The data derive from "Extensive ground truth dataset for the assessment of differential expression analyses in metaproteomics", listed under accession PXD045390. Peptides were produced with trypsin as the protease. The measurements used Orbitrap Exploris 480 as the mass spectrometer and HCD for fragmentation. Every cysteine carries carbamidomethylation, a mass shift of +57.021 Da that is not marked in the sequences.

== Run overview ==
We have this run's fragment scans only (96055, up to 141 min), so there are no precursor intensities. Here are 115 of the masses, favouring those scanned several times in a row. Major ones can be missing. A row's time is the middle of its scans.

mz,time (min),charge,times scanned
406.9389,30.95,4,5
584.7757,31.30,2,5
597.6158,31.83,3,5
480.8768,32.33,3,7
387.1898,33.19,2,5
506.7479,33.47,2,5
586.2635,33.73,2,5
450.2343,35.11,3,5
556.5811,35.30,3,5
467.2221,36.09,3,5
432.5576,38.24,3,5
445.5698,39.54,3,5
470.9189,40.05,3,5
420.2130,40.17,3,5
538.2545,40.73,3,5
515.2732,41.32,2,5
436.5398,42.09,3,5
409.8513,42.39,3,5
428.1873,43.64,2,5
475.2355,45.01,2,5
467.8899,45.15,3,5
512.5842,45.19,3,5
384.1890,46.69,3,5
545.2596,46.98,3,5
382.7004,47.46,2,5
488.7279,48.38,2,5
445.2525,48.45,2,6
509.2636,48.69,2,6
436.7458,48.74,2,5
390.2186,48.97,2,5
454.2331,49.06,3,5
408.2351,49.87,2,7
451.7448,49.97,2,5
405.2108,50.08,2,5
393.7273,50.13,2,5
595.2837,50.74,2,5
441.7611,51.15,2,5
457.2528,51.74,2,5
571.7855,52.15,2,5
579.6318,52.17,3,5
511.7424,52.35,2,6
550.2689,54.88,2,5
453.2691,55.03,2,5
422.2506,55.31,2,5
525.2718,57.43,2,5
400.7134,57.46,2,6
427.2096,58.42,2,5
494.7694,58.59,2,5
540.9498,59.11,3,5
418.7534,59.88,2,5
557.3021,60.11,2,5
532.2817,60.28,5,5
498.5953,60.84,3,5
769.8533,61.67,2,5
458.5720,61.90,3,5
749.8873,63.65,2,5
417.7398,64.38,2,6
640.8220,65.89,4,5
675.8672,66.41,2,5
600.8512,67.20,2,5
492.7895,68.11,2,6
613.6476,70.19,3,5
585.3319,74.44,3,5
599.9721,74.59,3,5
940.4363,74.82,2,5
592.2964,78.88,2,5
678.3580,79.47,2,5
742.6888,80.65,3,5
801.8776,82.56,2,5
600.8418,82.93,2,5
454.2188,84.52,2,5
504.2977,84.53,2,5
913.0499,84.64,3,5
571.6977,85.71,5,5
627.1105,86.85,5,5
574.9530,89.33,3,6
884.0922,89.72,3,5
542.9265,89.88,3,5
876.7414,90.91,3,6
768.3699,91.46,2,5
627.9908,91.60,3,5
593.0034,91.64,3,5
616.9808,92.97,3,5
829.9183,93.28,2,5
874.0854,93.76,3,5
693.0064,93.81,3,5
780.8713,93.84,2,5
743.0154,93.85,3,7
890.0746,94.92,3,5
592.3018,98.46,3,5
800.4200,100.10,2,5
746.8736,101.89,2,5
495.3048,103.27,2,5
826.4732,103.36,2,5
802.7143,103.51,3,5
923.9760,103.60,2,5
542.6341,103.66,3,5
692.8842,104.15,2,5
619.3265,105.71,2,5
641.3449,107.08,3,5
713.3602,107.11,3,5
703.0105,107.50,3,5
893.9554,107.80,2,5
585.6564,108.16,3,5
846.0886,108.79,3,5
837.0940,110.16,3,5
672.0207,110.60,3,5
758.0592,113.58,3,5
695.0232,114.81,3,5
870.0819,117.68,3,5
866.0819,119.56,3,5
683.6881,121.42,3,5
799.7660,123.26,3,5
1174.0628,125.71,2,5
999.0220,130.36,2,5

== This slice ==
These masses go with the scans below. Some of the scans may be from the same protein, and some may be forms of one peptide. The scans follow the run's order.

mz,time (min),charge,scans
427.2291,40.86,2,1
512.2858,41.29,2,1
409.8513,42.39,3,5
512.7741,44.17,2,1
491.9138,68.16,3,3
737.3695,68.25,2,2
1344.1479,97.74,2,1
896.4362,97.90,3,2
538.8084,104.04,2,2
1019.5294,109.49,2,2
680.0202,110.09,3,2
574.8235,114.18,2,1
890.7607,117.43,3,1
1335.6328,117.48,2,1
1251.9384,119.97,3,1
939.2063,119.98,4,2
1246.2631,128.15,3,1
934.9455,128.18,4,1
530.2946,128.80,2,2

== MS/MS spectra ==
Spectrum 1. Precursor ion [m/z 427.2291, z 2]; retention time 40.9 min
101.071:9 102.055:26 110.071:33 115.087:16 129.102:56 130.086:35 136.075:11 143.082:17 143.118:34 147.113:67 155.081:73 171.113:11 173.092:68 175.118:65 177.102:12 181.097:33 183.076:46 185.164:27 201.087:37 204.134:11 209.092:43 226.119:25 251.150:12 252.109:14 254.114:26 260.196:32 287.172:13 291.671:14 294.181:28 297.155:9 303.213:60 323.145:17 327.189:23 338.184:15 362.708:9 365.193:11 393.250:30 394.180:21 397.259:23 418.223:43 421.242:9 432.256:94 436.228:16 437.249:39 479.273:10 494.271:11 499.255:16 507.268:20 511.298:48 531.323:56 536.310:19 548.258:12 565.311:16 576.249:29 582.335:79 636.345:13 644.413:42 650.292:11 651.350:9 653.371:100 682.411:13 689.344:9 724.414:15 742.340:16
Leading candidate: EAAANHIK (99%)
From: DUF2076 domain-containing protein (RL3516, Q1MDH3, Rhizobium johnstonii)
Assignments:
101.071 9 ?
102.055 26 a1
110.071 33 imm H
115.087 16 AA-CO internal
129.102 56 y1-H2O
130.086 35 y1-NH3
136.075 11 ?
143.082 17 AA internal
143.118 34 ?
147.113 67 y1
155.081 73 ?
171.113 11 ?
173.092 68 a2
175.118 65 ?
177.102 12 ?
181.097 33 ?
183.076 46 b2-H2O
185.164 27 ?
201.087 37 b2
204.134 11 ?
209.092 43 ?
226.119 25 ?
251.150 12 HI internal
252.109 14 NH internal
254.114 26 b3-H2O
260.196 32 y2
287.172 13 ?
291.671 14 y5²⁺
294.181 28 ?
297.155 9 ?
303.213 60 ?
323.145 17 ANH internal
327.189 23 y6²⁺
338.184 15 ?
362.708 9 y7²⁺
365.193 11 NHI internal
393.250 30 ?
394.180 21 AANH internal
397.259 23 y3
418.223 43 p-H2O²⁺
421.242 9 ?
432.256 94 ?
436.228 16 ANHI internal
437.249 39 ?
479.273 10 ?
494.271 11 y4-NH3
499.255 16 ?
507.268 20 ?
511.298 48 y4
531.323 56 ?
536.310 19 ?
548.258 12 ?
565.311 16 y5-NH3
576.249 29 b6-H2O
582.335 79 y5
636.345 13 y6-NH3
644.413 42 ?
650.292 11 ?
651.350 9 ?
653.371 100 y6
682.411 13 ?
689.344 9 ?
724.414 15 y7
742.340 16 ?

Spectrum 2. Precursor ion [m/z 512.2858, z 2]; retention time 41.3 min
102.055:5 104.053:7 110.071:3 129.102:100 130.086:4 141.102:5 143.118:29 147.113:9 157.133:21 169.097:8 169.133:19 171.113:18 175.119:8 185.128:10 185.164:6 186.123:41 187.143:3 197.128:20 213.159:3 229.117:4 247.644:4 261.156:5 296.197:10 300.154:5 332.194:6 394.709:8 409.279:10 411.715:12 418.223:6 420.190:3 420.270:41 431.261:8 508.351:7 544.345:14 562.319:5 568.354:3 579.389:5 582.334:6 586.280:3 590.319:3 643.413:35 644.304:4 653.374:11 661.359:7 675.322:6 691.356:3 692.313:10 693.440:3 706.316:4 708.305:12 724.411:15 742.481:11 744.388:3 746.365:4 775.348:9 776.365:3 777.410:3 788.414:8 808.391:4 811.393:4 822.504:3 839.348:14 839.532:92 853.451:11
Relative to scan 1, the neutral mass is about 170.11 Da heavier. Shared peaks include scan 1's y1, y5, y6 and y7.
Leading candidate: GLEAAANHIK (99%)
From: DUF2076 domain-containing protein (RL3516, Q1MDH3, Rhizobium johnstonii)
Assignments:
102.055 5 imm E
104.053 7 ?
110.071 3 imm H
129.102 100 y1-H2O
130.086 4 y1-NH3
141.102 5 ?
143.118 29 a2
147.113 9 y1
157.133 21 ?
169.097 8 ?
169.133 19 ?
171.113 18 b2
175.119 8 ?
185.128 10 ?
185.164 6 ?
186.123 41 ?
187.143 3 ?
197.128 20 ?
213.159 3 ?
229.117 4 ?
247.644 4 ?
261.156 5 ?
296.197 10 ?
300.154 5 b3
332.194 6 ?
394.709 8 ?
409.279 10 ?
411.715 12 ?
418.223 6 y8-H2O²⁺
420.190 3 ?
420.270 41 ?
431.261 8 ?
508.351 7 ?
544.345 14 ?
562.319 5 ?
568.354 3 ?
579.389 5 ?
582.334 6 y5
586.280 3 ?
590.319 3 ?
643.413 35 ?
644.304 4 ?
653.374 11 y6
661.359 7 ?
675.322 6 ?
691.356 3 ?
692.313 10 ?
693.440 3 ?
706.316 4 ?
708.305 12 ?
724.411 15 y7
742.481 11 ?
744.388 3 ?
746.365 4 b8-H2O
775.348 9 ?
776.365 3 ?
777.410 3 ?
788.414 8 ?
808.391 4 ?
811.393 4 ?
822.504 3 ?
839.348 14 ?
839.532 92 ?
853.451 11 y8
Probable second peptide in the scan: GKPVVLVANK, 2+, precursor 512.83. Ions: b2 186.12, y2 261.16, y3 332.19, y4 431.26, y5 544.35, y6 643.41, y7 742.48, y8 839.53

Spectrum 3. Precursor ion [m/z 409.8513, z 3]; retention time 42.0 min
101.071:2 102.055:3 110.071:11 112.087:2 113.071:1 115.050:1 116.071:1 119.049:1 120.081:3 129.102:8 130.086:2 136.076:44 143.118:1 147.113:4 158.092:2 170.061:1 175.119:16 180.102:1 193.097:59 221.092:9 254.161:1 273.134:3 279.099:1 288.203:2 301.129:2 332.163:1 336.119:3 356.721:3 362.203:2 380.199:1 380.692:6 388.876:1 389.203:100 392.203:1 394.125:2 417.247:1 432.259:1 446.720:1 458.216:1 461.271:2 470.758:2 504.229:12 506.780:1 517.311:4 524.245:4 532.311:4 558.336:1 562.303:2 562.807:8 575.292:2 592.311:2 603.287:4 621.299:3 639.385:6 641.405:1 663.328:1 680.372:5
Leading candidate: GYDDPRGYER (95%)
From: DUF2076 domain-containing protein (RL3516, Q1MDH3, Rhizobium johnstonii)
Assignments:
101.071 2 ?
102.055 3 imm E
110.071 11 ?
112.087 2 imm R-NH3
113.071 1 ?
115.050 1 ?
116.071 1 ?
119.049 1 ?
120.081 3 ?
129.102 8 ?
130.086 2 ?
136.076 44 imm Y
143.118 1 ?
147.113 4 ?
158.092 2 y1-NH3
170.061 1 ?
175.119 16 y1
180.102 1 ?
193.097 59 a2
221.092 9 b2
254.161 1 PR internal
273.134 3 ?
279.099 1 YD internal
288.203 2 ?
301.129 2 ?
332.163 1 y5-NH3²⁺
336.119 3 b3
356.721 3 ?
362.203 2 ?
380.199 1 y6-H2O²⁺
380.692 6 y6-NH3²⁺
388.876 1 ?
389.203 100 y6²⁺
392.203 1 ?
394.125 2 YDD internal
417.247 1 ?
432.259 1 ?
446.720 1 y7²⁺
458.216 1 ?
461.271 2 ?
470.758 2 ?
504.229 12 y8²⁺
506.780 1 ?
517.311 4 ?
524.245 4 y4
532.311 4 ?
558.336 1 ?
562.303 2 ?
562.807 8 ?
575.292 2 ?
592.311 2 ?
603.287 4 PRGYE internal
621.299 3 ?
639.385 6 ?
641.405 1 ?
663.328 1 ?
680.372 5 ?

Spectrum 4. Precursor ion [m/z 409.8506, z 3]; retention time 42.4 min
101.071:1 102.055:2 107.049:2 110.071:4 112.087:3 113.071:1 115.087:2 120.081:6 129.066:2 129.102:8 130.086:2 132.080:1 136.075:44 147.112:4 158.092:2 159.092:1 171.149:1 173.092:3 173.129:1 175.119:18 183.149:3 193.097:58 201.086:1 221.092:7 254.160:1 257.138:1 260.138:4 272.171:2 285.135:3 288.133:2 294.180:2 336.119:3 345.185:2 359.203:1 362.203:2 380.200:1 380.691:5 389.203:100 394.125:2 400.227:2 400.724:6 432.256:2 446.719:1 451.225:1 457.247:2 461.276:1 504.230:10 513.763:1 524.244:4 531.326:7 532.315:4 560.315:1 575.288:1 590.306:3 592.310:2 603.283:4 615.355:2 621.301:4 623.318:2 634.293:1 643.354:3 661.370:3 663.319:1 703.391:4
The same precursor as scan 3 and at about the same time. The peaks in common include scan 3's b2, b3, y1, y4, y6²⁺, y7²⁺ and y8²⁺.
Leading candidate: GYDDPRGYER (99%)
From: DUF2076 domain-containing protein (RL3516, Q1MDH3, Rhizobium johnstonii)
Assignments:
101.071 1 ?
102.055 2 imm E
107.049 2 ?
110.071 4 ?
112.087 3 imm R-NH3
113.071 1 ?
115.087 2 ?
120.081 6 ?
129.066 2 ?
129.102 8 ?
130.086 2 ?
132.080 1 ?
136.075 44 imm Y
147.112 4 ?
158.092 2 y1-NH3
159.092 1 ?
171.149 1 ?
173.092 3 ?
173.129 1 ?
175.119 18 y1
183.149 3 ?
193.097 58 a2
201.086 1 ?
221.092 7 b2
254.160 1 PR internal
257.138 1 ?
260.138 4 ?
272.171 2 ?
285.135 3 ?
288.133 2 ?
294.180 2 ?
336.119 3 b3
345.185 2 ?
359.203 1 ?
362.203 2 ?
380.200 1 y6-H2O²⁺
380.691 5 y6-NH3²⁺
389.203 100 y6²⁺
394.125 2 YDD internal
400.227 2 ?
400.724 6 ?
432.256 2 ?
446.719 1 y7²⁺
451.225 1 ?
457.247 2 ?
461.276 1 ?
504.230 10 y8²⁺
513.763 1 ?
524.244 4 y4
531.326 7 ?
532.315 4 ?
560.315 1 ?
575.288 1 ?
590.306 3 ?
592.310 2 ?
603.283 4 PRGYE internal
615.355 2 ?
621.301 4 ?
623.318 2 ?
634.293 1 ?
643.354 3 ?
661.370 3 ?
663.319 1 y5-NH3
703.391 4 ?

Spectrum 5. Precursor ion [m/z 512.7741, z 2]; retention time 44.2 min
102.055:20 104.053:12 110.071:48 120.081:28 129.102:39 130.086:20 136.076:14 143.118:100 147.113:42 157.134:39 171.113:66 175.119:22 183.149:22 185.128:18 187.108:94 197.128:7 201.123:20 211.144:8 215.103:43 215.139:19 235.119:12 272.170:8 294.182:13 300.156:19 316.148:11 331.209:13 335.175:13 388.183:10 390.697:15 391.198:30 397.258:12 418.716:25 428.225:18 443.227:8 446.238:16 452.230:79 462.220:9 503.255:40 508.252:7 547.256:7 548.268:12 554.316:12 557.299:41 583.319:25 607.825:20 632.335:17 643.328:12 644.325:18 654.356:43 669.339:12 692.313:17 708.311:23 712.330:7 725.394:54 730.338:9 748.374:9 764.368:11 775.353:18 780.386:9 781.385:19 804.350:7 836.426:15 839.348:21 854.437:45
Compared with scan 2, this peptide measures about 0.98 Da heavier. Recurring here: scan 2's b2, b3 and y1. Moved by the same mass: scan 2's y5 to 583.32, y6 to 654.36, y7 to 725.39, y8 to 854.44.
Leading candidate: GLEAAAN[+0.9840]HIK (98%)
From: DUF2076 domain-containing protein (RL3516, Q1MDH3, Rhizobium johnstonii)
Assignments:
102.055 20 imm E
104.053 12 ?
110.071 48 imm H
120.081 28 ?
129.102 39 y1-H2O
130.086 20 y1-NH3
136.076 14 ?
143.118 100 a2
147.113 42 y1
157.134 39 ?
171.113 66 b2
175.119 22 ?
183.149 22 ?
185.128 18 ?
187.108 94 ?
197.128 7 ?
201.123 20 ?
211.144 8 ?
215.103 43 ?
215.139 19 ?
235.119 12 ?
272.170 8 ?
294.182 13 ?
300.156 19 b3
316.148 11 ?
331.209 13 ?
335.175 13 ?
388.183 10 ?
390.697 15 ?
391.198 30 ?
397.258 12 y3
418.716 25 y8-H2O²⁺
428.225 18 ?
443.227 8 ?
446.238 16 ?
452.230 79 ?
462.220 9 ?
503.255 40 ?
508.252 7 ?
547.256 7 ?
548.268 12 ?
554.316 12 ?
557.299 41 ?
583.319 25 y5
607.825 20 ?
632.335 17 ?
643.328 12 ?
644.325 18 ?
654.356 43 y6
669.339 12 ?
692.313 17 ?
708.311 23 ?
712.330 7 ?
725.394 54 y7
730.338 9 ?
748.374 9 ?
764.368 11 ?
775.353 18 ?
780.386 9 ?
781.385 19 ?
804.350 7 ?
836.426 15 y8-H2O
839.348 21 ?
854.437 45 y8

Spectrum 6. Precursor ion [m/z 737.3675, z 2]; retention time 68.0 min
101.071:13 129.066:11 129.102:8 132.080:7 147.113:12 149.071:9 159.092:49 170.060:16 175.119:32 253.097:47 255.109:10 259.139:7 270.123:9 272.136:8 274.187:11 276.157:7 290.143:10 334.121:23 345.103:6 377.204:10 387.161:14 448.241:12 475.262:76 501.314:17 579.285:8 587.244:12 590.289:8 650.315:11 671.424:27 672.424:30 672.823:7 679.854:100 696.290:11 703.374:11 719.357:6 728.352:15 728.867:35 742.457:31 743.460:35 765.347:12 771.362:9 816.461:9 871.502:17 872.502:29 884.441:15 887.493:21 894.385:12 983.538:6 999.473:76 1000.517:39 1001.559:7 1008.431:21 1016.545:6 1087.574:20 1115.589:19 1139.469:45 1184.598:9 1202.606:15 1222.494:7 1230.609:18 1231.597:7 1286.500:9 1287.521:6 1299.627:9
Leading candidate: DRDAEALIDQATR (99%)
From: DUF2076 domain-containing protein (RL3516, Q1MDH3, Rhizobium johnstonii)
Assignments:
101.071 13 imm Q
129.066 11 ?
129.102 8 ?
132.080 7 ?
147.113 12 ?
149.071 9 ?
159.092 49 ?
170.060 16 ?
175.119 32 y1
253.097 47 ?
255.109 10 b2-NH3
259.139 7 y2-NH3
270.123 9 ?
272.136 8 b2
274.187 11 ?
276.157 7 ?
290.143 10 ?
334.121 23 ?
345.103 6 ?
377.204 10 ?
387.161 14 b3
448.241 12 ?
475.262 76 y4
501.314 17 ?
579.285 8 ?
587.244 12 b5
590.289 8 y5
650.315 11 b12²⁺
671.424 27 ?
672.424 30 ?
672.823 7 ?
679.854 100 y12²⁺
696.290 11 ?
703.374 11 y6
719.357 6 ?
728.352 15 ?
728.867 35 ?
742.457 31 ?
743.460 35 ?
765.347 12 ?
771.362 9 b7
816.461 9 y7
871.502 17 ?
872.502 29 ?
884.441 15 b8
887.493 21 y8
894.385 12 ?
983.538 6 ?
999.473 76 b9
1000.517 39 ?
1001.559 7 ?
1008.431 21 ?
1016.545 6 y9
1087.574 20 y10
1115.589 19 ?
1139.469 45 ?
1184.598 9 y11-H2O
1202.606 15 y11
1222.494 7 ?
1230.609 18 ?
1231.597 7 ?
1286.500 9 ?
1287.521 6 ?
1299.627 9 b12
Probable second peptide in the scan: WM[+15.9949]MNEDAMATEK, 2+, precursor 736.80. Ions: y1 147.11, y2 276.16, b2 334.12, y3 377.20, y4 448.24, y7 765.35, y8 894.39, y9 1008.43, y10 1139.47, y11 1286.50

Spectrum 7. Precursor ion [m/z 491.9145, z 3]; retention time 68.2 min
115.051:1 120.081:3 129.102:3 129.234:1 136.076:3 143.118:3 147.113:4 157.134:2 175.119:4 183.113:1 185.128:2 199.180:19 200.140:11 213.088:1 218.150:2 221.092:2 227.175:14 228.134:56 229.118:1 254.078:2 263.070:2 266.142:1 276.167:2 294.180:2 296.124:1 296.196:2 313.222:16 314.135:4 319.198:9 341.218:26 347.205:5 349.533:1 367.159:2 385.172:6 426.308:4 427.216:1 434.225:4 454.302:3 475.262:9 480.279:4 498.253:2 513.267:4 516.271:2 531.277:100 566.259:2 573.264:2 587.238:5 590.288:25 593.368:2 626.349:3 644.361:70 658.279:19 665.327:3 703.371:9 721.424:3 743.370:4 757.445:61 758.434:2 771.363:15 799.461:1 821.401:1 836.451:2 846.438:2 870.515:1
The same neutral mass as scan 6, at another charge and at about the same time. The peaks in common include scan 6's b5, b7, y1, y4, y5 and y6.
Leading candidate: DRDAEALIDQATR (99%)
From: DUF2076 domain-containing protein (RL3516, Q1MDH3, Rhizobium johnstonii)
Assignments:
115.051 1 ?
120.081 3 ?
129.102 3 ?
129.234 1 ?
136.076 3 ?
143.118 3 ?
147.113 4 ?
157.134 2 ?
175.119 4 y1
183.113 1 ?
185.128 2 ?
199.180 19 ?
200.140 11 ?
213.088 1 ?
218.150 2 ?
221.092 2 b4-NH3²⁺
227.175 14 ?
228.134 56 ?
229.118 1 ?
254.078 2 ?
263.070 2 ?
266.142 1 ?
276.167 2 y2
294.180 2 ?
296.124 1 ?
296.196 2 ?
313.222 16 ?
314.135 4 ?
319.198 9 ?
341.218 26 ?
347.205 5 y3
349.533 1 ?
367.159 2 ?
385.172 6 ?
426.308 4 ?
427.216 1 ?
434.225 4 ?
454.302 3 ?
475.262 9 y4
480.279 4 ?
498.253 2 ?
513.267 4 ?
516.271 2 ?
531.277 100 ?
566.259 2 ?
573.264 2 y5-NH3
587.238 5 b5
590.288 25 y5
593.368 2 ?
626.349 3 ?
644.361 70 ?
658.279 19 b6
665.327 3 ?
703.371 9 y6
721.424 3 ?
743.370 4 a7
757.445 61 ?
758.434 2 ?
771.363 15 b7
799.461 1 ?
821.401 1 ?
836.451 2 ?
846.438 2 ?
870.515 1 ?
Probable second peptide in the scan: GGIIIPDTAK, 2+, precursor 492.79. Ions: b2 115.05, y1 147.11, y2 218.15, b3 228.13, y3 319.20, b4 341.22, y4 434.23, b5 454.30, y5 531.28, y6 644.36, y7 757.45

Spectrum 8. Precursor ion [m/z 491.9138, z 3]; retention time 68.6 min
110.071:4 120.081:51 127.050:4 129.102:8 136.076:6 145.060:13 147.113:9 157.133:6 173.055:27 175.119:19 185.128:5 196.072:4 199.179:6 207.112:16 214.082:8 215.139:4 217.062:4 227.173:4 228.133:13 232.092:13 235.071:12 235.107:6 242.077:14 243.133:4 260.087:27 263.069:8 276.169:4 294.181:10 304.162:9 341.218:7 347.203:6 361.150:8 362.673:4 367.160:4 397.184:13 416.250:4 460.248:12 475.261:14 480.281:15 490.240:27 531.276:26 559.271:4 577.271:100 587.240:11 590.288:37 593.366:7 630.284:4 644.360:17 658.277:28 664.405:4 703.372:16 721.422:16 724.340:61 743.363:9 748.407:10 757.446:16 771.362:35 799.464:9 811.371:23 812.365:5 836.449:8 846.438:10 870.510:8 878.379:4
The same neutral mass as scan 6, in a different charge state. Recurring here: scan 6's b5, b7, y1, y4, y5 and y6.
Leading candidate: DRDAEALIDQATR (99%)
From: DUF2076 domain-containing protein (RL3516, Q1MDH3, Rhizobium johnstonii)
Assignments:
110.071 4 ?
120.081 51 ?
127.050 4 ?
129.102 8 ?
136.076 6 ?
145.060 13 ?
147.113 9 ?
157.133 6 ?
173.055 27 ?
175.119 19 y1
185.128 5 ?
196.072 4 ?
199.179 6 ?
207.112 16 ?
214.082 8 ?
215.139 4 ?
217.062 4 ?
227.173 4 ?
228.133 13 ?
232.092 13 ?
235.071 12 ?
235.107 6 ?
242.077 14 ?
243.133 4 ?
260.087 27 ?
263.069 8 ?
276.169 4 y2
294.181 10 ?
304.162 9 ?
341.218 7 ?
347.203 6 y3
361.150 8 ?
362.673 4 ?
367.160 4 ?
397.184 13 ?
416.250 4 ?
460.248 12 ?
475.261 14 y4
480.281 15 ?
490.240 27 ?
531.276 26 ?
559.271 4 ?
577.271 100 ?
587.240 11 b5
590.288 37 y5
593.366 7 ?
630.284 4 a6
644.360 17 ?
658.277 28 b6
664.405 4 ?
703.372 16 y6
721.422 16 ?
724.340 61 ?
743.363 9 a7
748.407 10 ?
757.446 16 ?
771.362 35 b7
799.464 9 ?
811.371 23 ?
812.365 5 ?
836.449 8 ?
846.438 10 ?
870.510 8 ?
878.379 4 ?
Probable second peptide in the scan: M[+15.9949]DGAISVFK, 2+, precursor 492.25. Ions: y1 147.11, b2 263.07, y2 294.18, y4 480.28, y5 593.37, y6 664.41, y7 721.42, y8 836.45

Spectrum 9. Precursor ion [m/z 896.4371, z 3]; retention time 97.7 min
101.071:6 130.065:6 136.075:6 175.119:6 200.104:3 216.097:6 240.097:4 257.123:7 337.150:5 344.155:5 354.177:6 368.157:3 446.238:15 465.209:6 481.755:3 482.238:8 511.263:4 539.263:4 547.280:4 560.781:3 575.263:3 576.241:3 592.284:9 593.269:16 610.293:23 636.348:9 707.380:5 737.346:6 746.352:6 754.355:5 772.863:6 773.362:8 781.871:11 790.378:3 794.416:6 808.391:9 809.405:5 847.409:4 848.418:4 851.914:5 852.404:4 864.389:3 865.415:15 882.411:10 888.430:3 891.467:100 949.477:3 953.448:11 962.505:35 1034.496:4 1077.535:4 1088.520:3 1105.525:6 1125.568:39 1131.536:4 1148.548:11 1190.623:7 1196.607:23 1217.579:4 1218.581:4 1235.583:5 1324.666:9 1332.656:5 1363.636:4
Leading candidate: QPQQQPTGPWSQQAYAPSAGGSFLR (99%)
From: DUF2076 domain-containing protein (RL3516, Q1MDH3, Rhizobium johnstonii)
Assignments:
101.071 6 a1
130.065 6 ?
136.075 6 imm Y
175.119 6 y1
200.104 3 QA internal
216.097 6 SQ internal
240.097 4 ?
257.123 7 QQ internal
337.150 5 b3-NH3
344.155 5 SQQ internal
354.177 6 b3
368.157 3 ?
446.238 15 y9²⁺
465.209 6 b4-NH3
481.755 3 y10²⁺
482.238 8 b4
511.263 4 ?
539.263 4 PTGPW internal
547.280 4 ?
560.781 3 ?
575.263 3 ?
576.241 3 ?
592.284 9 b5-H2O
593.269 16 b5-NH3
610.293 23 b5
636.348 9 y6
707.380 5 y7
737.346 6 ?
746.352 6 ?
754.355 5 ?
772.863 6 ?
773.362 8 ?
781.871 11 ?
790.378 3 b7-H2O
794.416 6 y8
808.391 9 b7
809.405 5 ?
847.409 4 b8-H2O
848.418 4 b8-H2O M+1
851.914 5 ?
852.404 4 ?
864.389 3 ?
865.415 15 b8
882.411 10 ?
888.430 3 ?
891.467 100 y9
949.477 3 ?
953.448 11 ?
962.505 35 y10
1034.496 4 ?
1077.535 4 ?
1088.520 3 ?
1105.525 6 ?
1125.568 39 y11
1131.536 4 ?
1148.548 11 b10
1190.623 7 ?
1196.607 23 y12
1217.579 4 b11-H2O
1218.581 4 b11-H2O M+1
1235.583 5 b11
1324.666 9 y13
1332.656 5 ?
1363.636 4 b12

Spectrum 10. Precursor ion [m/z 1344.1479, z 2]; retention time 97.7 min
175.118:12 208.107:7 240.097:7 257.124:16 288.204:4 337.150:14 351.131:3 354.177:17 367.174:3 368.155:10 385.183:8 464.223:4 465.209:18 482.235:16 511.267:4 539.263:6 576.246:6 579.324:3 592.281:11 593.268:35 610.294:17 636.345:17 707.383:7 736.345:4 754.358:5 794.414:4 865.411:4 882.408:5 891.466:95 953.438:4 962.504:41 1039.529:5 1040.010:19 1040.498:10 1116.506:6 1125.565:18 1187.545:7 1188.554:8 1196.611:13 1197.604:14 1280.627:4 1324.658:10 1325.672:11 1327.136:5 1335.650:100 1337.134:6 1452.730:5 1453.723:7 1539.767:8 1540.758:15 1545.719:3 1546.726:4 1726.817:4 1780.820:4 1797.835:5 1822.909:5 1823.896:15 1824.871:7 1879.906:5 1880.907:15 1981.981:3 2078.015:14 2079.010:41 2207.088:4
Same neutral mass as scan 9, at another charge and at about the same time. Shared peaks include that scan's y6, y7, y8, y9, y10, y11, y12 and y13.
Leading candidate: QPQQQPTGPWSQQAYAPSAGGSFLR (99%)
From: DUF2076 domain-containing protein (RL3516, Q1MDH3, Rhizobium johnstonii)
Assignments:
175.118 12 y1
208.107 7 b2-H2O
240.097 7 ?
257.124 16 QQ internal
288.204 4 y2
337.150 14 b3-NH3
351.131 3 ?
354.177 17 b3
367.174 3 ?
368.155 10 ?
385.183 8 QQQ internal
464.223 4 b4-H2O
465.209 18 b4-NH3
482.235 16 b4
511.267 4 ?
539.263 6 PTGPW internal
576.246 6 ?
579.324 3 y5
592.281 11 b5-H2O
593.268 35 b5-NH3
610.294 17 b5
636.345 17 y6
707.383 7 y7
736.345 4 ?
754.358 5 ?
794.414 4 y8
865.411 4 b8
882.408 5 ?
891.466 95 y9
953.438 4 ?
962.504 41 y10
1039.529 5 ?
1040.010 19 ?
1040.498 10 ?
1116.506 6 ?
1125.565 18 y11
1187.545 7 ?
1188.554 8 ?
1196.611 13 y12
1197.604 14 ?
1280.627 4 ?
1324.658 10 y13
1325.672 11 y13 M+1
1327.136 5 ?
1335.650 100 p-NH3²⁺
1337.134 6 ?
1452.730 5 y14
1453.723 7 y14 M+1
1539.767 8 y15
1540.758 15 y15 M+1
1545.719 3 b14-NH3
1546.726 4 b14-NH3 M+1
1726.817 4 ?
1780.820 4 ?
1797.835 5 ?
1822.909 5 ?
1823.896 15 ?
1824.871 7 ?
1879.906 5 y18
1880.907 15 ?
1981.981 3 ?
2078.015 14 y20
2079.010 41 ?
2207.088 4 ?

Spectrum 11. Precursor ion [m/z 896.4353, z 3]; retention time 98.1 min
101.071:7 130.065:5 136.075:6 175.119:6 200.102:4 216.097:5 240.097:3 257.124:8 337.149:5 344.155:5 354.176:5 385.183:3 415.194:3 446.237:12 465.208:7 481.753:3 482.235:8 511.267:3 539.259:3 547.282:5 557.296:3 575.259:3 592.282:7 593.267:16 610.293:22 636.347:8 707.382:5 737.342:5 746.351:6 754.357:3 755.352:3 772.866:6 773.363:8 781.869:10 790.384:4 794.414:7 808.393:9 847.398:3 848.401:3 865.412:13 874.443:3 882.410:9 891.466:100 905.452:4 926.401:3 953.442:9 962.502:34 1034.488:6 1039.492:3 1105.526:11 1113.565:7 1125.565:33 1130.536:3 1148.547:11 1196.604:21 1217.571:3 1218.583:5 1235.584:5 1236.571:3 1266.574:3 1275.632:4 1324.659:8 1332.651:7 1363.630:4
The same neutral mass as scan 10, in a different charge state and at about the same time. Recurring here: that scan's y6, y7, y8, y9, y10, y11, y12 and y13.
Leading candidate: QPQQQPTGPWSQQAYAPSAGGSFLR (99%)
From: DUF2076 domain-containing protein (RL3516, Q1MDH3, Rhizobium johnstonii)
Assignments:
101.071 7 a1
130.065 5 ?
136.075 6 imm Y
175.119 6 y1
200.102 4 QA internal
216.097 5 SQ internal
240.097 3 ?
257.124 8 QQ internal
337.149 5 b3-NH3
344.155 5 SQQ internal
354.176 5 b3
385.183 3 QQQ internal
415.194 3 SQQA internal
446.237 12 y9²⁺
465.208 7 b4-NH3
481.753 3 y10²⁺
482.235 8 b4
511.267 3 ?
539.259 3 PTGPW internal
547.282 5 ?
557.296 3 ?
575.259 3 ?
592.282 7 b5-H2O
593.267 16 b5-NH3
610.293 22 b5
636.347 8 y6
707.382 5 y7
737.342 5 ?
746.351 6 ?
754.357 3 ?
755.352 3 ?
772.866 6 ?
773.363 8 ?
781.869 10 ?
790.384 4 b7-H2O
794.414 7 y8
808.393 9 b7
847.398 3 b8-H2O
848.401 3 b8-H2O M+1
865.412 13 b8
874.443 3 y9-NH3
882.410 9 ?
891.466 100 y9
905.452 4 ?
926.401 3 ?
953.442 9 ?
962.502 34 y10
1034.488 6 ?
1039.492 3 ?
1105.526 11 ?
1113.565 7 ?
1125.565 33 y11
1130.536 3 b10-H2O
1148.547 11 b10
1196.604 21 y12
1217.571 3 b11-H2O
1218.583 5 b11-H2O M+1
1235.584 5 b11
1236.571 3 ?
1266.574 3 ?
1275.632 4 ?
1324.659 8 y13
1332.651 7 ?
1363.630 4 b12

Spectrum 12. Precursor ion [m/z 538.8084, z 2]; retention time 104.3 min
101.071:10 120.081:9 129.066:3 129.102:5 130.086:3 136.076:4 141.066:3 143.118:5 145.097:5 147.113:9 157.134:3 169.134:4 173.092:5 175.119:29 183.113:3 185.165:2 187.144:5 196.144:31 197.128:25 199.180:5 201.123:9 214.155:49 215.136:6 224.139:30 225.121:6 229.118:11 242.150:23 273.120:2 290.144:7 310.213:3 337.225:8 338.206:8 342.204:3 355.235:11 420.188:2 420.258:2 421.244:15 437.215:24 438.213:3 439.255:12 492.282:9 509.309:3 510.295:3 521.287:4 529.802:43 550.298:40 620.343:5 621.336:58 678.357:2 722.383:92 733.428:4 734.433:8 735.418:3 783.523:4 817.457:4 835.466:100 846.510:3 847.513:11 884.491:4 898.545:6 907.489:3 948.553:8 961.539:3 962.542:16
Leading candidate: QLLTALFDR (99%)
From: DUF2076 domain-containing protein (RL3516, Q1MDH3, Rhizobium johnstonii)
Assignments:
101.071 10 a1
120.081 9 imm F
129.066 3 ?
129.102 5 ?
130.086 3 ?
136.076 4 ?
141.066 3 ?
143.118 5 ?
145.097 5 TA-CO internal
147.113 9 ?
157.134 3 ?
169.134 4 ?
173.092 5 TA internal
175.119 29 y1
183.113 3 ?
185.165 2 ?
187.144 5 ?
196.144 31 ?
197.128 25 ?
199.180 5 ?
201.123 9 ?
214.155 49 a2
215.136 6 ?
224.139 30 b2-H2O
225.121 6 b2-NH3
229.118 11 ?
242.150 23 b2
273.120 2 y2-NH3
290.144 7 y2
310.213 3 ?
337.225 8 b3-H2O
338.206 8 b3-NH3
342.204 3 ?
355.235 11 b3
420.188 2 y3-NH3
420.258 2 ?
421.244 15 ?
437.215 24 y3
438.213 3 ?
439.255 12 b4-NH3
492.282 9 ?
509.309 3 b5-H2O
510.295 3 b5-NH3
521.287 4 ?
529.802 43 p-H2O²⁺
550.298 40 y4
620.343 5 ?
621.336 58 y5
678.357 2 ?
722.383 92 y6
733.428 4 ?
734.433 8 ?
735.418 3 ?
783.523 4 ?
817.457 4 y7-H2O
835.466 100 y7
846.510 3 ?
847.513 11 ?
884.491 4 b8-H2O
898.545 6 ?
907.489 3 ?
948.553 8 y8
961.539 3 ?
962.542 16 ?
Probable second peptide in the scan: IDLLM[+15.9949]NLVK, 2+, precursor 537.81. Ions: y1 147.11, b2 229.12, b3 342.20, y5 620.34, y6 733.43, y7 846.51, y8 961.54

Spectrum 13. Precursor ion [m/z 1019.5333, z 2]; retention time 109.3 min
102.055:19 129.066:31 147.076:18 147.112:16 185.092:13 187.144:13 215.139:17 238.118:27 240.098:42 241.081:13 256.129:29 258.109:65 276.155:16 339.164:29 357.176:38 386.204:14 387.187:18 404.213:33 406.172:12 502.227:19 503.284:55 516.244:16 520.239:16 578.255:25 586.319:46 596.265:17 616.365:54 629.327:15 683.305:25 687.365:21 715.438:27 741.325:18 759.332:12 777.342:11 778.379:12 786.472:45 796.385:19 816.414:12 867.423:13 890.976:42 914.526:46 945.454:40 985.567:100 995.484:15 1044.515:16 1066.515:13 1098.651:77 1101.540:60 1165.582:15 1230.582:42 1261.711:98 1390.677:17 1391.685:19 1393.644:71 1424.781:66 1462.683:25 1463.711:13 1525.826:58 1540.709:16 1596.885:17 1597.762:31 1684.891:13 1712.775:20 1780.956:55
Leading candidate: EQPSATYYLAQAVIVQEK (99%)
From: DUF2076 domain-containing protein (RL3516, Q1MDH3, Rhizobium johnstonii)
Assignments:
102.055 19 a1
129.066 31 ?
147.076 18 ?
147.112 16 y1
185.092 13 PS internal
187.144 13 ?
215.139 17 ?
238.118 27 PSA-H2O internal
240.098 42 b2-H2O
241.081 13 b2-NH3
256.129 29 PSA internal
258.109 65 b2
276.155 16 y2
339.164 29 VQE-H2O internal
357.176 38 VQE internal
386.204 14 y3-H2O
387.187 18 y3-NH3
404.213 33 y3
406.172 12 ?
502.227 19 ?
503.284 55 y4
516.244 16 ?
520.239 16 PSATY internal
578.255 25 ?
586.319 46 ?
596.265 17 b6-H2O
616.365 54 y5
629.327 15 ?
683.305 25 PSATYY internal
687.365 21 ?
715.438 27 y6
741.325 18 ?
759.332 12 b7-H2O
777.342 11 b7
778.379 12 ?
786.472 45 y7
796.385 19 ?
816.414 12 ?
867.423 13 ?
890.976 42 y16²⁺
914.526 46 y8
945.454 40 ?
985.567 100 y9
995.484 15 ?
1044.515 16 ?
1066.515 13 ?
1098.651 77 y10
1101.540 60 ?
1165.582 15 ?
1230.582 42 ?
1261.711 98 y11
1390.677 17 ?
1391.685 19 ?
1393.644 71 ?
1424.781 66 y12
1462.683 25 ?
1463.711 13 ?
1525.826 58 y13
1540.709 16 ?
1596.885 17 ?
1597.762 31 ?
1684.891 13 ?
1712.775 20 ?
1780.956 55 y16
Probable second peptide in the scan: ITLDGFYEGVEETPDNIK, 2+, precursor 1020.49. Ions: b2 215.14, y5 586.32, y6 687.37, y7 816.41, y8 945.45, y9 1044.52, y10 1101.54, y11 1230.58, y12 1393.64, y13 1540.71, y15 1712.78

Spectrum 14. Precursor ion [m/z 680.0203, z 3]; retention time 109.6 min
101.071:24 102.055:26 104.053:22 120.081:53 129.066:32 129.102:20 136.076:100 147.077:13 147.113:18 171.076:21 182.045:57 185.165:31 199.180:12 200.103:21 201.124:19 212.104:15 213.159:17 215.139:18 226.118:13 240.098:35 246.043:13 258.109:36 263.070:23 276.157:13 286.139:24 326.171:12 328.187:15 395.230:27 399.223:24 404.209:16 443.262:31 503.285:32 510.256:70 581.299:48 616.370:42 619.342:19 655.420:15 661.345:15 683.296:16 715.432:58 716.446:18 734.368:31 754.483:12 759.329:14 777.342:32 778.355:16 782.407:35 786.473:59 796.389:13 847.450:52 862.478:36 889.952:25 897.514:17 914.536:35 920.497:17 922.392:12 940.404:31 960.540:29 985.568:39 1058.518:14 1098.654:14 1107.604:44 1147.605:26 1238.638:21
Same neutral mass as scan 13, at another charge and at about the same time. The peaks in common include scan 13's y3, y4, y5, y6, y7, y8, y9 and y10.
Leading candidate: EQPSATYYLAQAVIVQEK (99%)
From: DUF2076 domain-containing protein (RL3516, Q1MDH3, Rhizobium johnstonii)
Assignments:
101.071 24 imm Q
102.055 26 a1
104.053 22 ?
120.081 53 ?
129.066 32 ?
129.102 20 y1-H2O
136.076 100 imm Y
147.077 13 ?
147.113 18 y1
171.076 21 ?
182.045 57 ?
185.165 31 ?
199.180 12 ?
200.103 21 ?
201.124 19 ?
212.104 15 ?
213.159 17 ?
215.139 18 ?
226.118 13 ?
240.098 35 b2-H2O
246.043 13 ?
258.109 36 b2
263.070 23 ?
276.157 13 y2
286.139 24 ?
326.171 12 ?
328.187 15 ?
395.230 27 ?
399.223 24 ?
404.209 16 y3
443.262 31 ?
503.285 32 y4
510.256 70 ?
581.299 48 ?
616.370 42 y5
619.342 19 ?
655.420 15 ?
661.345 15 ?
683.296 16 ?
715.432 58 y6
716.446 18 ?
734.368 31 ?
754.483 12 ?
759.329 14 b7-H2O
777.342 32 b7
778.355 16 ?
782.407 35 ?
786.473 59 y7
796.389 13 ?
847.450 52 ?
862.478 36 ?
889.952 25 ?
897.514 17 y8-NH3
914.536 35 y8
920.497 17 ?
922.392 12 b8-H2O
940.404 31 b8
960.540 29 ?
985.568 39 y9
1058.518 14 ?
1098.654 14 y10
1107.604 44 ?
1147.605 26 ?
1238.638 21 ?
Probable second peptide in the scan: DM[+15.9949]GGTPDLMFIIDTNKEK, 3+, precursor 680.99. Ions: b2 263.07, y5 619.34, y6 734.37, y7 847.45, y8 960.54, y9 1107.60, y10 1238.64

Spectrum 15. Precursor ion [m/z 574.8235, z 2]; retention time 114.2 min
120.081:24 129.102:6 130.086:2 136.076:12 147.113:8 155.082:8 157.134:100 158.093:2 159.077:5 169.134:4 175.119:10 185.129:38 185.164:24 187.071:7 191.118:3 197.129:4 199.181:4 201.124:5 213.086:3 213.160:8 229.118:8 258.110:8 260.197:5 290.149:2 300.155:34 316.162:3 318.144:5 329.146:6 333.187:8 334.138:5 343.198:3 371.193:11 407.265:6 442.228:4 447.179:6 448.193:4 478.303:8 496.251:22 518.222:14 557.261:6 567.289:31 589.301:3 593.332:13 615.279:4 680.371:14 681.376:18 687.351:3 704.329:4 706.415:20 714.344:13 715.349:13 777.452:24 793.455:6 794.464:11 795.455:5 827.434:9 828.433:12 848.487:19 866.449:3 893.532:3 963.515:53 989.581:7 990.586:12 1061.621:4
Leading candidate: no reliable match
A peptide near this m/z would explain some peaks: ALDAAIDAFLK, 2+, precursor 574.32. Ions: y1 147.11, b2 185.13, y2 260.20, b3 300.16, b4 371.19, y3 407.27, b5 442.23, y4 478.30, y5 593.33, y6 706.42, y7 777.45, y8 848.49, y9 963.52

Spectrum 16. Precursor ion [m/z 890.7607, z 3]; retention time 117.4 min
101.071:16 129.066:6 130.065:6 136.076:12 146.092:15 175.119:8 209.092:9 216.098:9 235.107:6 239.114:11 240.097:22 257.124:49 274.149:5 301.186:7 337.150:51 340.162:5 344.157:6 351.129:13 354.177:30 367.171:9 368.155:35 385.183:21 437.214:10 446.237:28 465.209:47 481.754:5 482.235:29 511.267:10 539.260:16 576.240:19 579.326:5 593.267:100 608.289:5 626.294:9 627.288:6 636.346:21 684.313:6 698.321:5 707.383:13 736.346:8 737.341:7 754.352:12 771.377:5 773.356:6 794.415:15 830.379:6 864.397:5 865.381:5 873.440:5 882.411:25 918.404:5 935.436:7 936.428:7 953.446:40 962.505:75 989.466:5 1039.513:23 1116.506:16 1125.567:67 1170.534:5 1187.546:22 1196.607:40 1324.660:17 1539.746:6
Against scan 10, the neutral mass is about 17.02 Da lighter. Recurring here: that scan's y6, y7, y8, y10, y11, y12, y13 and y15. Moved by the same mass: scan 10's b3 to 337.15, b4 to 465.21, b5 to 593.27.
Leading candidate: [-17.0265]-QPQQQPTGPWSQQAYAPSAGGSFLR (99%)
From: DUF2076 domain-containing protein (RL3516, Q1MDH3, Rhizobium johnstonii)
Assignments:
101.071 16 imm Q
129.066 6 AG internal
130.065 6 ?
136.076 12 imm Y
146.092 15 ?
175.119 8 y1
209.092 9 b2
216.098 9 SQ internal
235.107 6 AY internal
239.114 11 ?
240.097 22 ?
257.124 49 QQ internal
274.149 5 ?
301.186 7 ?
337.150 51 b3
340.162 5 ?
344.157 6 SQQ internal
351.129 13 ?
354.177 30 PQQ internal
367.171 9 ?
368.155 35 ?
385.183 21 QQQ internal
437.214 10 a4
446.237 28 y9²⁺
465.209 47 b4
481.754 5 y10²⁺
482.235 29 PQQQ internal
511.267 10 ?
539.260 16 PTGPW internal
576.240 19 b5-NH3
579.326 5 y5
593.267 100 b5
608.289 5 ?
626.294 9 PTGPWS internal
627.288 6 PWSQQ internal
636.346 21 y6
684.313 6 ?
698.321 5 PWSQQA internal
707.383 13 y7
736.346 8 ?
737.341 7 ?
754.352 12 ?
771.377 5 ?
773.356 6 b7-H2O
794.415 15 y8
830.379 6 b8-H2O
864.397 5 ?
865.381 5 ?
873.440 5 ?
882.411 25 ?
918.404 5 ?
935.436 7 ?
936.428 7 ?
953.446 40 ?
962.505 75 y10
989.466 5 ?
1039.513 23 y20²⁺
1116.506 16 ?
1125.567 67 y11
1170.534 5 ?
1187.546 22 ?
1196.607 40 y12
1324.660 17 y13
1539.746 6 y15

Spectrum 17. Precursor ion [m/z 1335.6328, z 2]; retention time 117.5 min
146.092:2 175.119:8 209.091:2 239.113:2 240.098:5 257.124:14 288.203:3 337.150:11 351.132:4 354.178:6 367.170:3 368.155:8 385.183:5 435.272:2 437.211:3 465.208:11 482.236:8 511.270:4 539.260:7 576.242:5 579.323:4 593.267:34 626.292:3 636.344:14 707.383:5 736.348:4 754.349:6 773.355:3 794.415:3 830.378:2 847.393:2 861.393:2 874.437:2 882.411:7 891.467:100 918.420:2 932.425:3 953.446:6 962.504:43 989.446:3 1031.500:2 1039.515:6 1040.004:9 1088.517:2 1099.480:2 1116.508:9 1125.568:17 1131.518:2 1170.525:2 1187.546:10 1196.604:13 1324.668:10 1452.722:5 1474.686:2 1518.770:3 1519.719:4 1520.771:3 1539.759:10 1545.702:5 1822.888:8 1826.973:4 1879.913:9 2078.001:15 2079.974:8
The same neutral mass as scan 16, at another charge and at about the same time. Recurring here: scan 16's y7, y8, y10, y11, y12, y13, y15 and y20²⁺.
Leading candidate: [-17.0265]-QPQQQPTGPWSQQAYAPSAGGSFLR (99%)
From: DUF2076 domain-containing protein (RL3516, Q1MDH3, Rhizobium johnstonii)
Assignments:
146.092 2 ?
175.119 8 y1
209.091 2 b2
239.113 2 ?
240.098 5 ?
257.124 14 QQ internal
288.203 3 y2
337.150 11 b3
351.132 4 ?
354.178 6 PQQ internal
367.170 3 ?
368.155 8 ?
385.183 5 QQQ internal
435.272 2 y3
437.211 3 a4
465.208 11 b4
482.236 8 PQQQ internal
511.270 4 ?
539.260 7 PTGPW internal
576.242 5 b5-NH3
579.323 4 y5
593.267 34 b5
626.292 3 PTGPWS internal
636.344 14 y6
707.383 5 y7
736.348 4 ?
754.349 6 ?
773.355 3 b7-H2O
794.415 3 y8
830.378 2 b8-H2O
847.393 2 ?
861.393 2 ?
874.437 2 y9-NH3
882.411 7 ?
891.467 100 y9
918.420 2 ?
932.425 3 ?
953.446 6 ?
962.504 43 y10
989.446 3 ?
1031.500 2 ?
1039.515 6 y20²⁺
1040.004 9 ?
1088.517 2 ?
1099.480 2 ?
1116.508 9 ?
1125.568 17 y11
1131.518 2 b10
1170.525 2 ?
1187.546 10 ?
1196.604 13 y12
1324.668 10 y13
1452.722 5 y14
1474.686 2 ?
1518.770 3 ?
1519.719 4 ?
1520.771 3 ?
1539.759 10 y15
1545.702 5 b14
1822.888 8 y17
1826.973 4 ?
1879.913 9 y18
2078.001 15 y20
2079.974 8 ?

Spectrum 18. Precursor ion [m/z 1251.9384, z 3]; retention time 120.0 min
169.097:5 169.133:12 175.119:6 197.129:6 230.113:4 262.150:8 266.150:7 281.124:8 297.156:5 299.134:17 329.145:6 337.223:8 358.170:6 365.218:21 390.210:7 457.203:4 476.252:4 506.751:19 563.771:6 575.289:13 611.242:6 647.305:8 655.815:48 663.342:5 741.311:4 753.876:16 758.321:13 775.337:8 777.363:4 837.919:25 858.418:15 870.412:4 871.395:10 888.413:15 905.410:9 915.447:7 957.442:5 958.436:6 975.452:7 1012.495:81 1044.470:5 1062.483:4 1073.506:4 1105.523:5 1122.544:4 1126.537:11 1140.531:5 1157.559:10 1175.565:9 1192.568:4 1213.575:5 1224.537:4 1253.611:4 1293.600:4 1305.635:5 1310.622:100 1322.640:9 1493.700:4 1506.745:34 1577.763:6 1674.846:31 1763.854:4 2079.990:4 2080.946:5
Leading candidate: QAEQGGGFLSSIFGNTQTQQPAPVPSNPGPWGQQSR (99%)
From: DUF2076 domain-containing protein (RL3516, Q1MDH3, Rhizobium johnstonii)
Assignments:
169.097 5 PA internal
169.133 12 PV-CO internal
175.119 6 y1
197.129 6 PV internal
230.113 4 TQ internal
262.150 8 y2
266.150 7 PAP internal
281.124 8 PSN-H2O internal
297.156 5 QPA internal
299.134 17 PSN internal
329.145 6 b3
337.223 8 ?
358.170 6 QTQ internal
365.218 21 PAPV internal
390.210 7 y3
457.203 4 b4
476.252 4 ?
506.751 19 y9²⁺
563.771 6 y10²⁺
575.289 13 y5
611.242 6 b7-NH3
647.305 8 y12-NH3²⁺
655.815 48 y12²⁺
663.342 5 ?
741.311 4 ?
753.876 16 y14²⁺
758.321 13 ?
775.337 8 b8
777.363 4 ?
837.919 25 y16²⁺
858.418 15 y7
870.412 4 b9-H2O
871.395 10 b9-NH3
888.413 15 b9
905.410 9 ?
915.447 7 y8
957.442 5 b10-H2O
958.436 6 ?
975.452 7 b10
1012.495 81 y9
1044.470 5 b11-H2O
1062.483 4 b11
1073.506 4 ?
1105.523 5 ?
1122.544 4 y21-NH3²⁺
1126.537 11 y10
1140.531 5 ?
1157.559 10 b12-H2O
1175.565 9 b12
1192.568 4 ?
1213.575 5 y11
1224.537 4 ?
1253.611 4 ?
1293.600 4 y12-NH3
1305.635 5 ?
1310.622 100 y12
1322.640 9 b13
1493.700 4 b15
1506.745 34 y14
1577.763 6 ?
1674.846 31 y16
1763.854 4 ?
2079.990 4 ?
2080.946 5 ?

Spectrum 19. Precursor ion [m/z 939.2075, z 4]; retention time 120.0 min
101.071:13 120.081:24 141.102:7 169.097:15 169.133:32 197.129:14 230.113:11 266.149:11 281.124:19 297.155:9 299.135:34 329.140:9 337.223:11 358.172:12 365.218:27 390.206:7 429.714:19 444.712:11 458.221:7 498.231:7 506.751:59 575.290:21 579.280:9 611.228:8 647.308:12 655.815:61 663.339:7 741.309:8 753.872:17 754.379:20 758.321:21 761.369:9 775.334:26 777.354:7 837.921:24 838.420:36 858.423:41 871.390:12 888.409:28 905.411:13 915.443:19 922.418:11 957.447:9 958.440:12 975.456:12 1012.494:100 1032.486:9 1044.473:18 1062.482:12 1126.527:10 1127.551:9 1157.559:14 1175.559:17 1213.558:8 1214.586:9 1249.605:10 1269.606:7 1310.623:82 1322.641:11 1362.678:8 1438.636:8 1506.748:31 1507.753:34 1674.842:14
Same neutral mass as scan 18, in a different charge state and at about the same time. Shared peaks include that scan's y10, y11, y12, y12²⁺, y14, y14²⁺, y16 and y16²⁺.
Leading candidate: QAEQGGGFLSSIFGNTQTQQPAPVPSNPGPWGQQSR (99%)
From: DUF2076 domain-containing protein (RL3516, Q1MDH3, Rhizobium johnstonii)
Assignments:
101.071 13 a1
120.081 24 imm F
141.102 7 PA-CO internal
169.097 15 PA internal
169.133 32 PV-CO internal
197.129 14 PV internal
230.113 11 TQ internal
266.149 11 PAP internal
281.124 19 PSN-H2O internal
297.155 9 QPA internal
299.135 34 PSN internal
329.140 9 b3
337.223 11 ?
358.172 12 QTQ internal
365.218 27 PAPV internal
390.206 7 y3
429.714 19 y7²⁺
444.712 11 ?
458.221 7 y8²⁺
498.231 7 y9-NH3²⁺
506.751 59 y9²⁺
575.290 21 y5
579.280 9 ?
611.228 8 ?
647.308 12 y12-NH3²⁺
655.815 61 y12²⁺
663.339 7 ?
741.309 8 ?
753.872 17 y14²⁺
754.379 20 y14²⁺ M+1
758.321 21 b8-NH3
761.369 9 y6
775.334 26 b8
777.354 7 ?
837.921 24 y16²⁺
838.420 36 y16²⁺ M+1
858.423 41 y7
871.390 12 b9-NH3
888.409 28 b9
905.411 13 ?
915.443 19 y8
922.418 11 ?
957.447 9 b10-H2O
958.440 12 b10-NH3
975.456 12 b10
1012.494 100 y9
1032.486 9 ?
1044.473 18 b11-H2O
1062.482 12 b11
1126.527 10 y10
1127.551 9 ?
1157.559 14 b12-H2O
1175.559 17 b12
1213.558 8 y11
1214.586 9 ?
1249.605 10 ?
1269.606 7 ?
1310.623 82 y12
1322.641 11 b13
1362.678 8 ?
1438.636 8 ?
1506.748 31 y14
1507.753 34 y14 M+1
1674.842 14 y16

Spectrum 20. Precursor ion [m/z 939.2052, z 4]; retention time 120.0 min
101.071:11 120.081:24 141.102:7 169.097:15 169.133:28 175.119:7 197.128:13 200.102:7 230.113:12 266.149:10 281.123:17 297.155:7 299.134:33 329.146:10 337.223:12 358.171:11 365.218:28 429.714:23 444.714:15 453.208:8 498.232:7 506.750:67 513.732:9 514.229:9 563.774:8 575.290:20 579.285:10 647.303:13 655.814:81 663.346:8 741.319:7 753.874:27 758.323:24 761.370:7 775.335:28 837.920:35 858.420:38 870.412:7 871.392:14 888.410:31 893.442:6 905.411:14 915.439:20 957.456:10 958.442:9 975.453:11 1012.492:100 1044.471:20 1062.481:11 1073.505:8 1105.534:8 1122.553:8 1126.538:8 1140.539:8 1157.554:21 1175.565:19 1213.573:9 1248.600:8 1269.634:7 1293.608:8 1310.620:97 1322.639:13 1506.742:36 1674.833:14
Same neutral mass as scan 18, in a different charge state and at about the same time. The peaks in common include that scan's y10²⁺, y11, y12, y12²⁺, y14, y14²⁺, y16 and y16²⁺.
Leading candidate: QAEQGGGFLSSIFGNTQTQQPAPVPSNPGPWGQQSR (98%)
From: DUF2076 domain-containing protein (RL3516, Q1MDH3, Rhizobium johnstonii)
Assignments:
101.071 11 a1
120.081 24 imm F
141.102 7 PA-CO internal
169.097 15 PA internal
169.133 28 PV-CO internal
175.119 7 y1
197.128 13 PV internal
200.102 7 b2
230.113 12 TQ internal
266.149 10 PAP internal
281.123 17 PSN-H2O internal
297.155 7 QPA internal
299.134 33 PSN internal
329.146 10 b3
337.223 12 ?
358.171 11 QTQ internal
365.218 28 PAPV internal
429.714 23 y7²⁺
444.714 15 ?
453.208 8 PSNPG internal
498.232 7 y9-NH3²⁺
506.750 67 y9²⁺
513.732 9 ?
514.229 9 b5
563.774 8 y10²⁺
575.290 20 y5
579.285 10 ?
647.303 13 y12-NH3²⁺
655.814 81 y12²⁺
663.346 8 ?
741.319 7 ?
753.874 27 y14²⁺
758.323 24 ?
761.370 7 y6
775.335 28 b8
837.920 35 y16²⁺
858.420 38 y7
870.412 7 b9-H2O
871.392 14 b9-NH3
888.410 31 ?
893.442 6 y17-NH3²⁺
905.411 14 ?
915.439 20 y8
957.456 10 ?
958.442 9 ?
975.453 11 b10
1012.492 100 y9
1044.471 20 b11-H2O
1062.481 11 b11
1073.505 8 ?
1105.534 8 ?
1122.553 8 ?
1126.538 8 y10
1140.539 8 ?
1157.554 21 b12-H2O
1175.565 19 b12
1213.573 9 y11
1248.600 8 ?
1269.634 7 ?
1293.608 8 ?
1310.620 97 y12
1322.639 13 b13
1506.742 36 y14
1674.833 14 y16

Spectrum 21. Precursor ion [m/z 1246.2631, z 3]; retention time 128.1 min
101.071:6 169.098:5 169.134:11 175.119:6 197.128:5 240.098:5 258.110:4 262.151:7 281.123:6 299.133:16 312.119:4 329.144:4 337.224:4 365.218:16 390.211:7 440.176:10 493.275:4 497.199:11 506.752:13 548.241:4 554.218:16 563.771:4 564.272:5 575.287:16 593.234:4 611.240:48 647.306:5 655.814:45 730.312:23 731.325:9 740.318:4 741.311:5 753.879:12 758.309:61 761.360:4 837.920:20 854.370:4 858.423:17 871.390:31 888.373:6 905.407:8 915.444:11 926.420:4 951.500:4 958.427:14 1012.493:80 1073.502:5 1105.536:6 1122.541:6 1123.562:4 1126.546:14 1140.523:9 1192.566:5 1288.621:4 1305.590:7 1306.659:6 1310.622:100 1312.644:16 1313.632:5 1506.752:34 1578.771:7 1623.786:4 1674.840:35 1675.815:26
Against scan 20, the neutral mass is about 17.02 Da lighter. The peaks in common include that scan's y10, y10²⁺, y12, y12²⁺, y14, y14²⁺, y16 and y16²⁺. Moved by the same mass: that scan's b3 to 312.12, b5 to 497.20, b8 to 758.31, b10 to 958.43.
Leading candidate: [-17.0265]-QAEQGGGFLSSIFGNTQTQQPAPVPSNPGPWGQQSR (99%)
From: DUF2076 domain-containing protein (RL3516, Q1MDH3, Rhizobium johnstonii)
Assignments:
101.071 6 imm Q
169.098 5 PA internal
169.134 11 PV-CO internal
175.119 6 y1
197.128 5 PV internal
240.098 5 EQ-H2O internal
258.110 4 EQ internal
262.151 7 y2
281.123 6 PSN-H2O internal
299.133 16 PSN internal
312.119 4 b3
329.144 4 AEQ internal
337.224 4 ?
365.218 16 PAPV internal
390.211 7 y3
440.176 10 b4
493.275 4 ?
497.199 11 b5
506.752 13 y9²⁺
548.241 4 ?
554.218 16 b6
563.771 4 y10²⁺
564.272 5 y10²⁺ M+1
575.287 16 y5
593.234 4 b7-H2O
611.240 48 b7
647.306 5 y12-NH3²⁺
655.814 45 y12²⁺
730.312 23 a8
731.325 9 ?
740.318 4 ?
741.311 5 ?
753.879 12 y14²⁺
758.309 61 b8
761.360 4 y6
837.920 20 y16²⁺
854.370 4 b9-NH3
858.423 17 y7
871.390 31 b9
888.373 6 ?
905.407 8 ?
915.444 11 y8
926.420 4 ?
951.500 4 ?
958.427 14 b10
1012.493 80 y9
1073.502 5 ?
1105.536 6 ?
1122.541 6 y21-NH3²⁺
1123.562 4 ?
1126.546 14 y10
1140.523 9 b12-H2O
1192.566 5 ?
1288.621 4 ?
1305.590 7 ?
1306.659 6 ?
1310.622 100 y12
1312.644 16 ?
1313.632 5 ?
1506.752 34 y14
1578.771 7 ?
1623.786 4 ?
1674.840 35 y16
1675.815 26 ?

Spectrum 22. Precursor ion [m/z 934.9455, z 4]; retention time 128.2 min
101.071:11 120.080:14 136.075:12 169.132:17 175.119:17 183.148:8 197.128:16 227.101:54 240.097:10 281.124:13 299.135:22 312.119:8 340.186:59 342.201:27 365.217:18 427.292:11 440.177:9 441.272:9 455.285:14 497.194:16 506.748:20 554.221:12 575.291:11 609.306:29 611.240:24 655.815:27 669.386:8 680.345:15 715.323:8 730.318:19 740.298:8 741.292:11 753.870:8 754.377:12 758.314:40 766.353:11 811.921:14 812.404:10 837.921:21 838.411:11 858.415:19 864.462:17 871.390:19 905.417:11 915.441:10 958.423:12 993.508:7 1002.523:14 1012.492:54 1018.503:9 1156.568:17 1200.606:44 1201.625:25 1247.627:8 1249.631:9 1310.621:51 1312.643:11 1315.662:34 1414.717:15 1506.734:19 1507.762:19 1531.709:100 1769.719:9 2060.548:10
The same neutral mass as scan 21, at another charge and at about the same time. Recurring here: that scan's y8, y9, y9²⁺, y12, y12²⁺, y14, y14²⁺ and y16²⁺.
Leading candidate: [-17.0265]-QAEQGGGFLSSIFGNTQTQQPAPVPSNPGPWGQQSR (90%)
From: DUF2076 domain-containing protein (RL3516, Q1MDH3, Rhizobium johnstonii)
Assignments:
101.071 11 imm Q
120.080 14 imm F
136.075 12 ?
169.132 17 ?
175.119 17 y1
183.148 8 ?
197.128 16 ?
227.101 54 ?
240.097 10 ?
281.124 13 PSN-H2O internal
299.135 22 PSN internal
312.119 8 b3
340.186 59 ?
342.201 27 ?
365.217 18 PAPV internal
427.292 11 ?
440.177 9 b4
441.272 9 ?
455.285 14 ?
497.194 16 b5
506.748 20 y9²⁺
554.221 12 b6
575.291 11 y5
609.306 29 ?
611.240 24 b7
655.815 27 y12²⁺
669.386 8 ?
680.345 15 ?
715.323 8 ?
730.318 19 a8
740.298 8 b8-H2O
741.292 11 b8-NH3
753.870 8 y14²⁺
754.377 12 y14²⁺ M+1
758.314 40 b8
766.353 11 ?
811.921 14 ?
812.404 10 ?
837.921 21 y16²⁺
838.411 11 ?
858.415 19 y7
864.462 17 ?
871.390 19 b9
905.417 11 ?
915.441 10 y8
958.423 12 b10
993.508 7 ?
1002.523 14 ?
1012.492 54 y9
1018.503 9 ?
1156.568 17 ?
1200.606 44 ?
1201.625 25 ?
1247.627 8 ?
1249.631 9 ?
1310.621 51 y12
1312.643 11 ?
1315.662 34 ?
1414.717 15 ?
1506.734 19 y14
1507.762 19 ?
1531.709 100 ?
1769.719 9 ?
2060.548 10 ?

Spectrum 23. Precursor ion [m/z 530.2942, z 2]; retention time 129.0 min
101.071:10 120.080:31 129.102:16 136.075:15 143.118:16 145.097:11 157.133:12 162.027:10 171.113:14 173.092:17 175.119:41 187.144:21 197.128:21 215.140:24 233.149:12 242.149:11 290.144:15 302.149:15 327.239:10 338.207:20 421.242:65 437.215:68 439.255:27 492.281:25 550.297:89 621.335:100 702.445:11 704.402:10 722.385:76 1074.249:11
Compared with scan 12, the neutral mass is about 17.03 Da lighter. Recurring here: scan 12's y1, y2, y3, y4, y5 and y6. Moved by the same mass: scan 12's b3 to 338.21.
Leading candidate: [-17.0265]-QLLTALFDR (99%)
From: DUF2076 domain-containing protein (RL3516, Q1MDH3, Rhizobium johnstonii)
Assignments:
101.071 10 imm Q
120.080 31 imm F
129.102 16 ?
136.075 15 ?
143.118 16 ?
145.097 11 TA-CO internal
157.133 12 ?
162.027 10 ?
171.113 14 ?
173.092 17 TA internal
175.119 41 y1
187.144 21 LT-CO internal
197.128 21 a2
215.140 24 LT internal
233.149 12 ?
242.149 11 ?
290.144 15 y2
302.149 15 ?
327.239 10 ?
338.207 20 b3
421.242 65 b4-H2O
437.215 68 y3
439.255 27 b4
492.281 25 b5-H2O
550.297 89 y4
621.335 100 y5
702.445 11 ?
704.402 10 ?
722.385 76 y6
1074.249 11 ?

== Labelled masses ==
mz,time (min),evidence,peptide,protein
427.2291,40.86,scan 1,EAAANHIK,DUF2076 domain-containing protein (Q1MDH3)
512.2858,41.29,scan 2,GLEAAANHIK,DUF2076 domain-containing protein (Q1MDH3)
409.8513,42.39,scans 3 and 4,GYDDPRGYER,DUF2076 domain-containing protein (Q1MDH3)
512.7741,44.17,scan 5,GLEAAAN[+0.9840]HIK,DUF2076 domain-containing protein (Q1MDH3)
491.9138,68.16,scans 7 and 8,DRDAEALIDQATR,DUF2076 domain-containing protein (Q1MDH3)
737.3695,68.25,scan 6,DRDAEALIDQATR,DUF2076 domain-containing protein (Q1MDH3)
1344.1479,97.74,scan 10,QPQQQPTGPWSQQAYAPSAGGSFLR,DUF2076 domain-containing protein (Q1MDH3)
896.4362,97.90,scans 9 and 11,QPQQQPTGPWSQQAYAPSAGGSFLR,DUF2076 domain-containing protein (Q1MDH3)
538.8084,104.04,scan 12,QLLTALFDR,DUF2076 domain-containing protein (Q1MDH3)
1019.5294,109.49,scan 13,EQPSATYYLAQAVIVQEK,DUF2076 domain-containing protein (Q1MDH3)
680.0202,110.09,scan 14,EQPSATYYLAQAVIVQEK,DUF2076 domain-containing protein (Q1MDH3)
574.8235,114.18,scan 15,unlabelled,-
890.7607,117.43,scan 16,[-17.0265]-QPQQQPTGPWSQQAYAPSAGGSFLR,DUF2076 domain-containing protein (Q1MDH3)
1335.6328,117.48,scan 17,[-17.0265]-QPQQQPTGPWSQQAYAPSAGGSFLR,DUF2076 domain-containing protein (Q1MDH3)
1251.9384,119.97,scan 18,QAEQGGGFLSSIFGNTQTQQPAPVPSNPGPWGQQSR,DUF2076 domain-containing protein (Q1MDH3)
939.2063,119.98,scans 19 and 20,QAEQGGGFLSSIFGNTQTQQPAPVPSNPGPWGQQSR,DUF2076 domain-containing protein (Q1MDH3)
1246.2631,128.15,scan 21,[-17.0265]-QAEQGGGFLSSIFGNTQTQQPAPVPSNPGPWGQQSR,DUF2076 domain-containing protein (Q1MDH3)
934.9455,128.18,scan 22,[-17.0265]-QAEQGGGFLSSIFGNTQTQQPAPVPSNPGPWGQQSR,DUF2076 domain-containing protein (Q1MDH3)
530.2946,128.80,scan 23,[-17.0265]-QLLTALFDR,DUF2076 domain-containing protein (Q1MDH3)

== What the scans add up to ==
- Scans 1, 2, 3, 4, 5, 6, 7, 8, 9, 10, 11, 12, 13, 14, 16, 17, 18, 19, 20, 21, 22 and 23: 8 peptides of DUF2076 domain-containing protein (RL3516, Q1MDH3, Rhizobium johnstonii). These scans cover residues 7-15, 25-65, 83-128 and 132-156 of its 257 residues.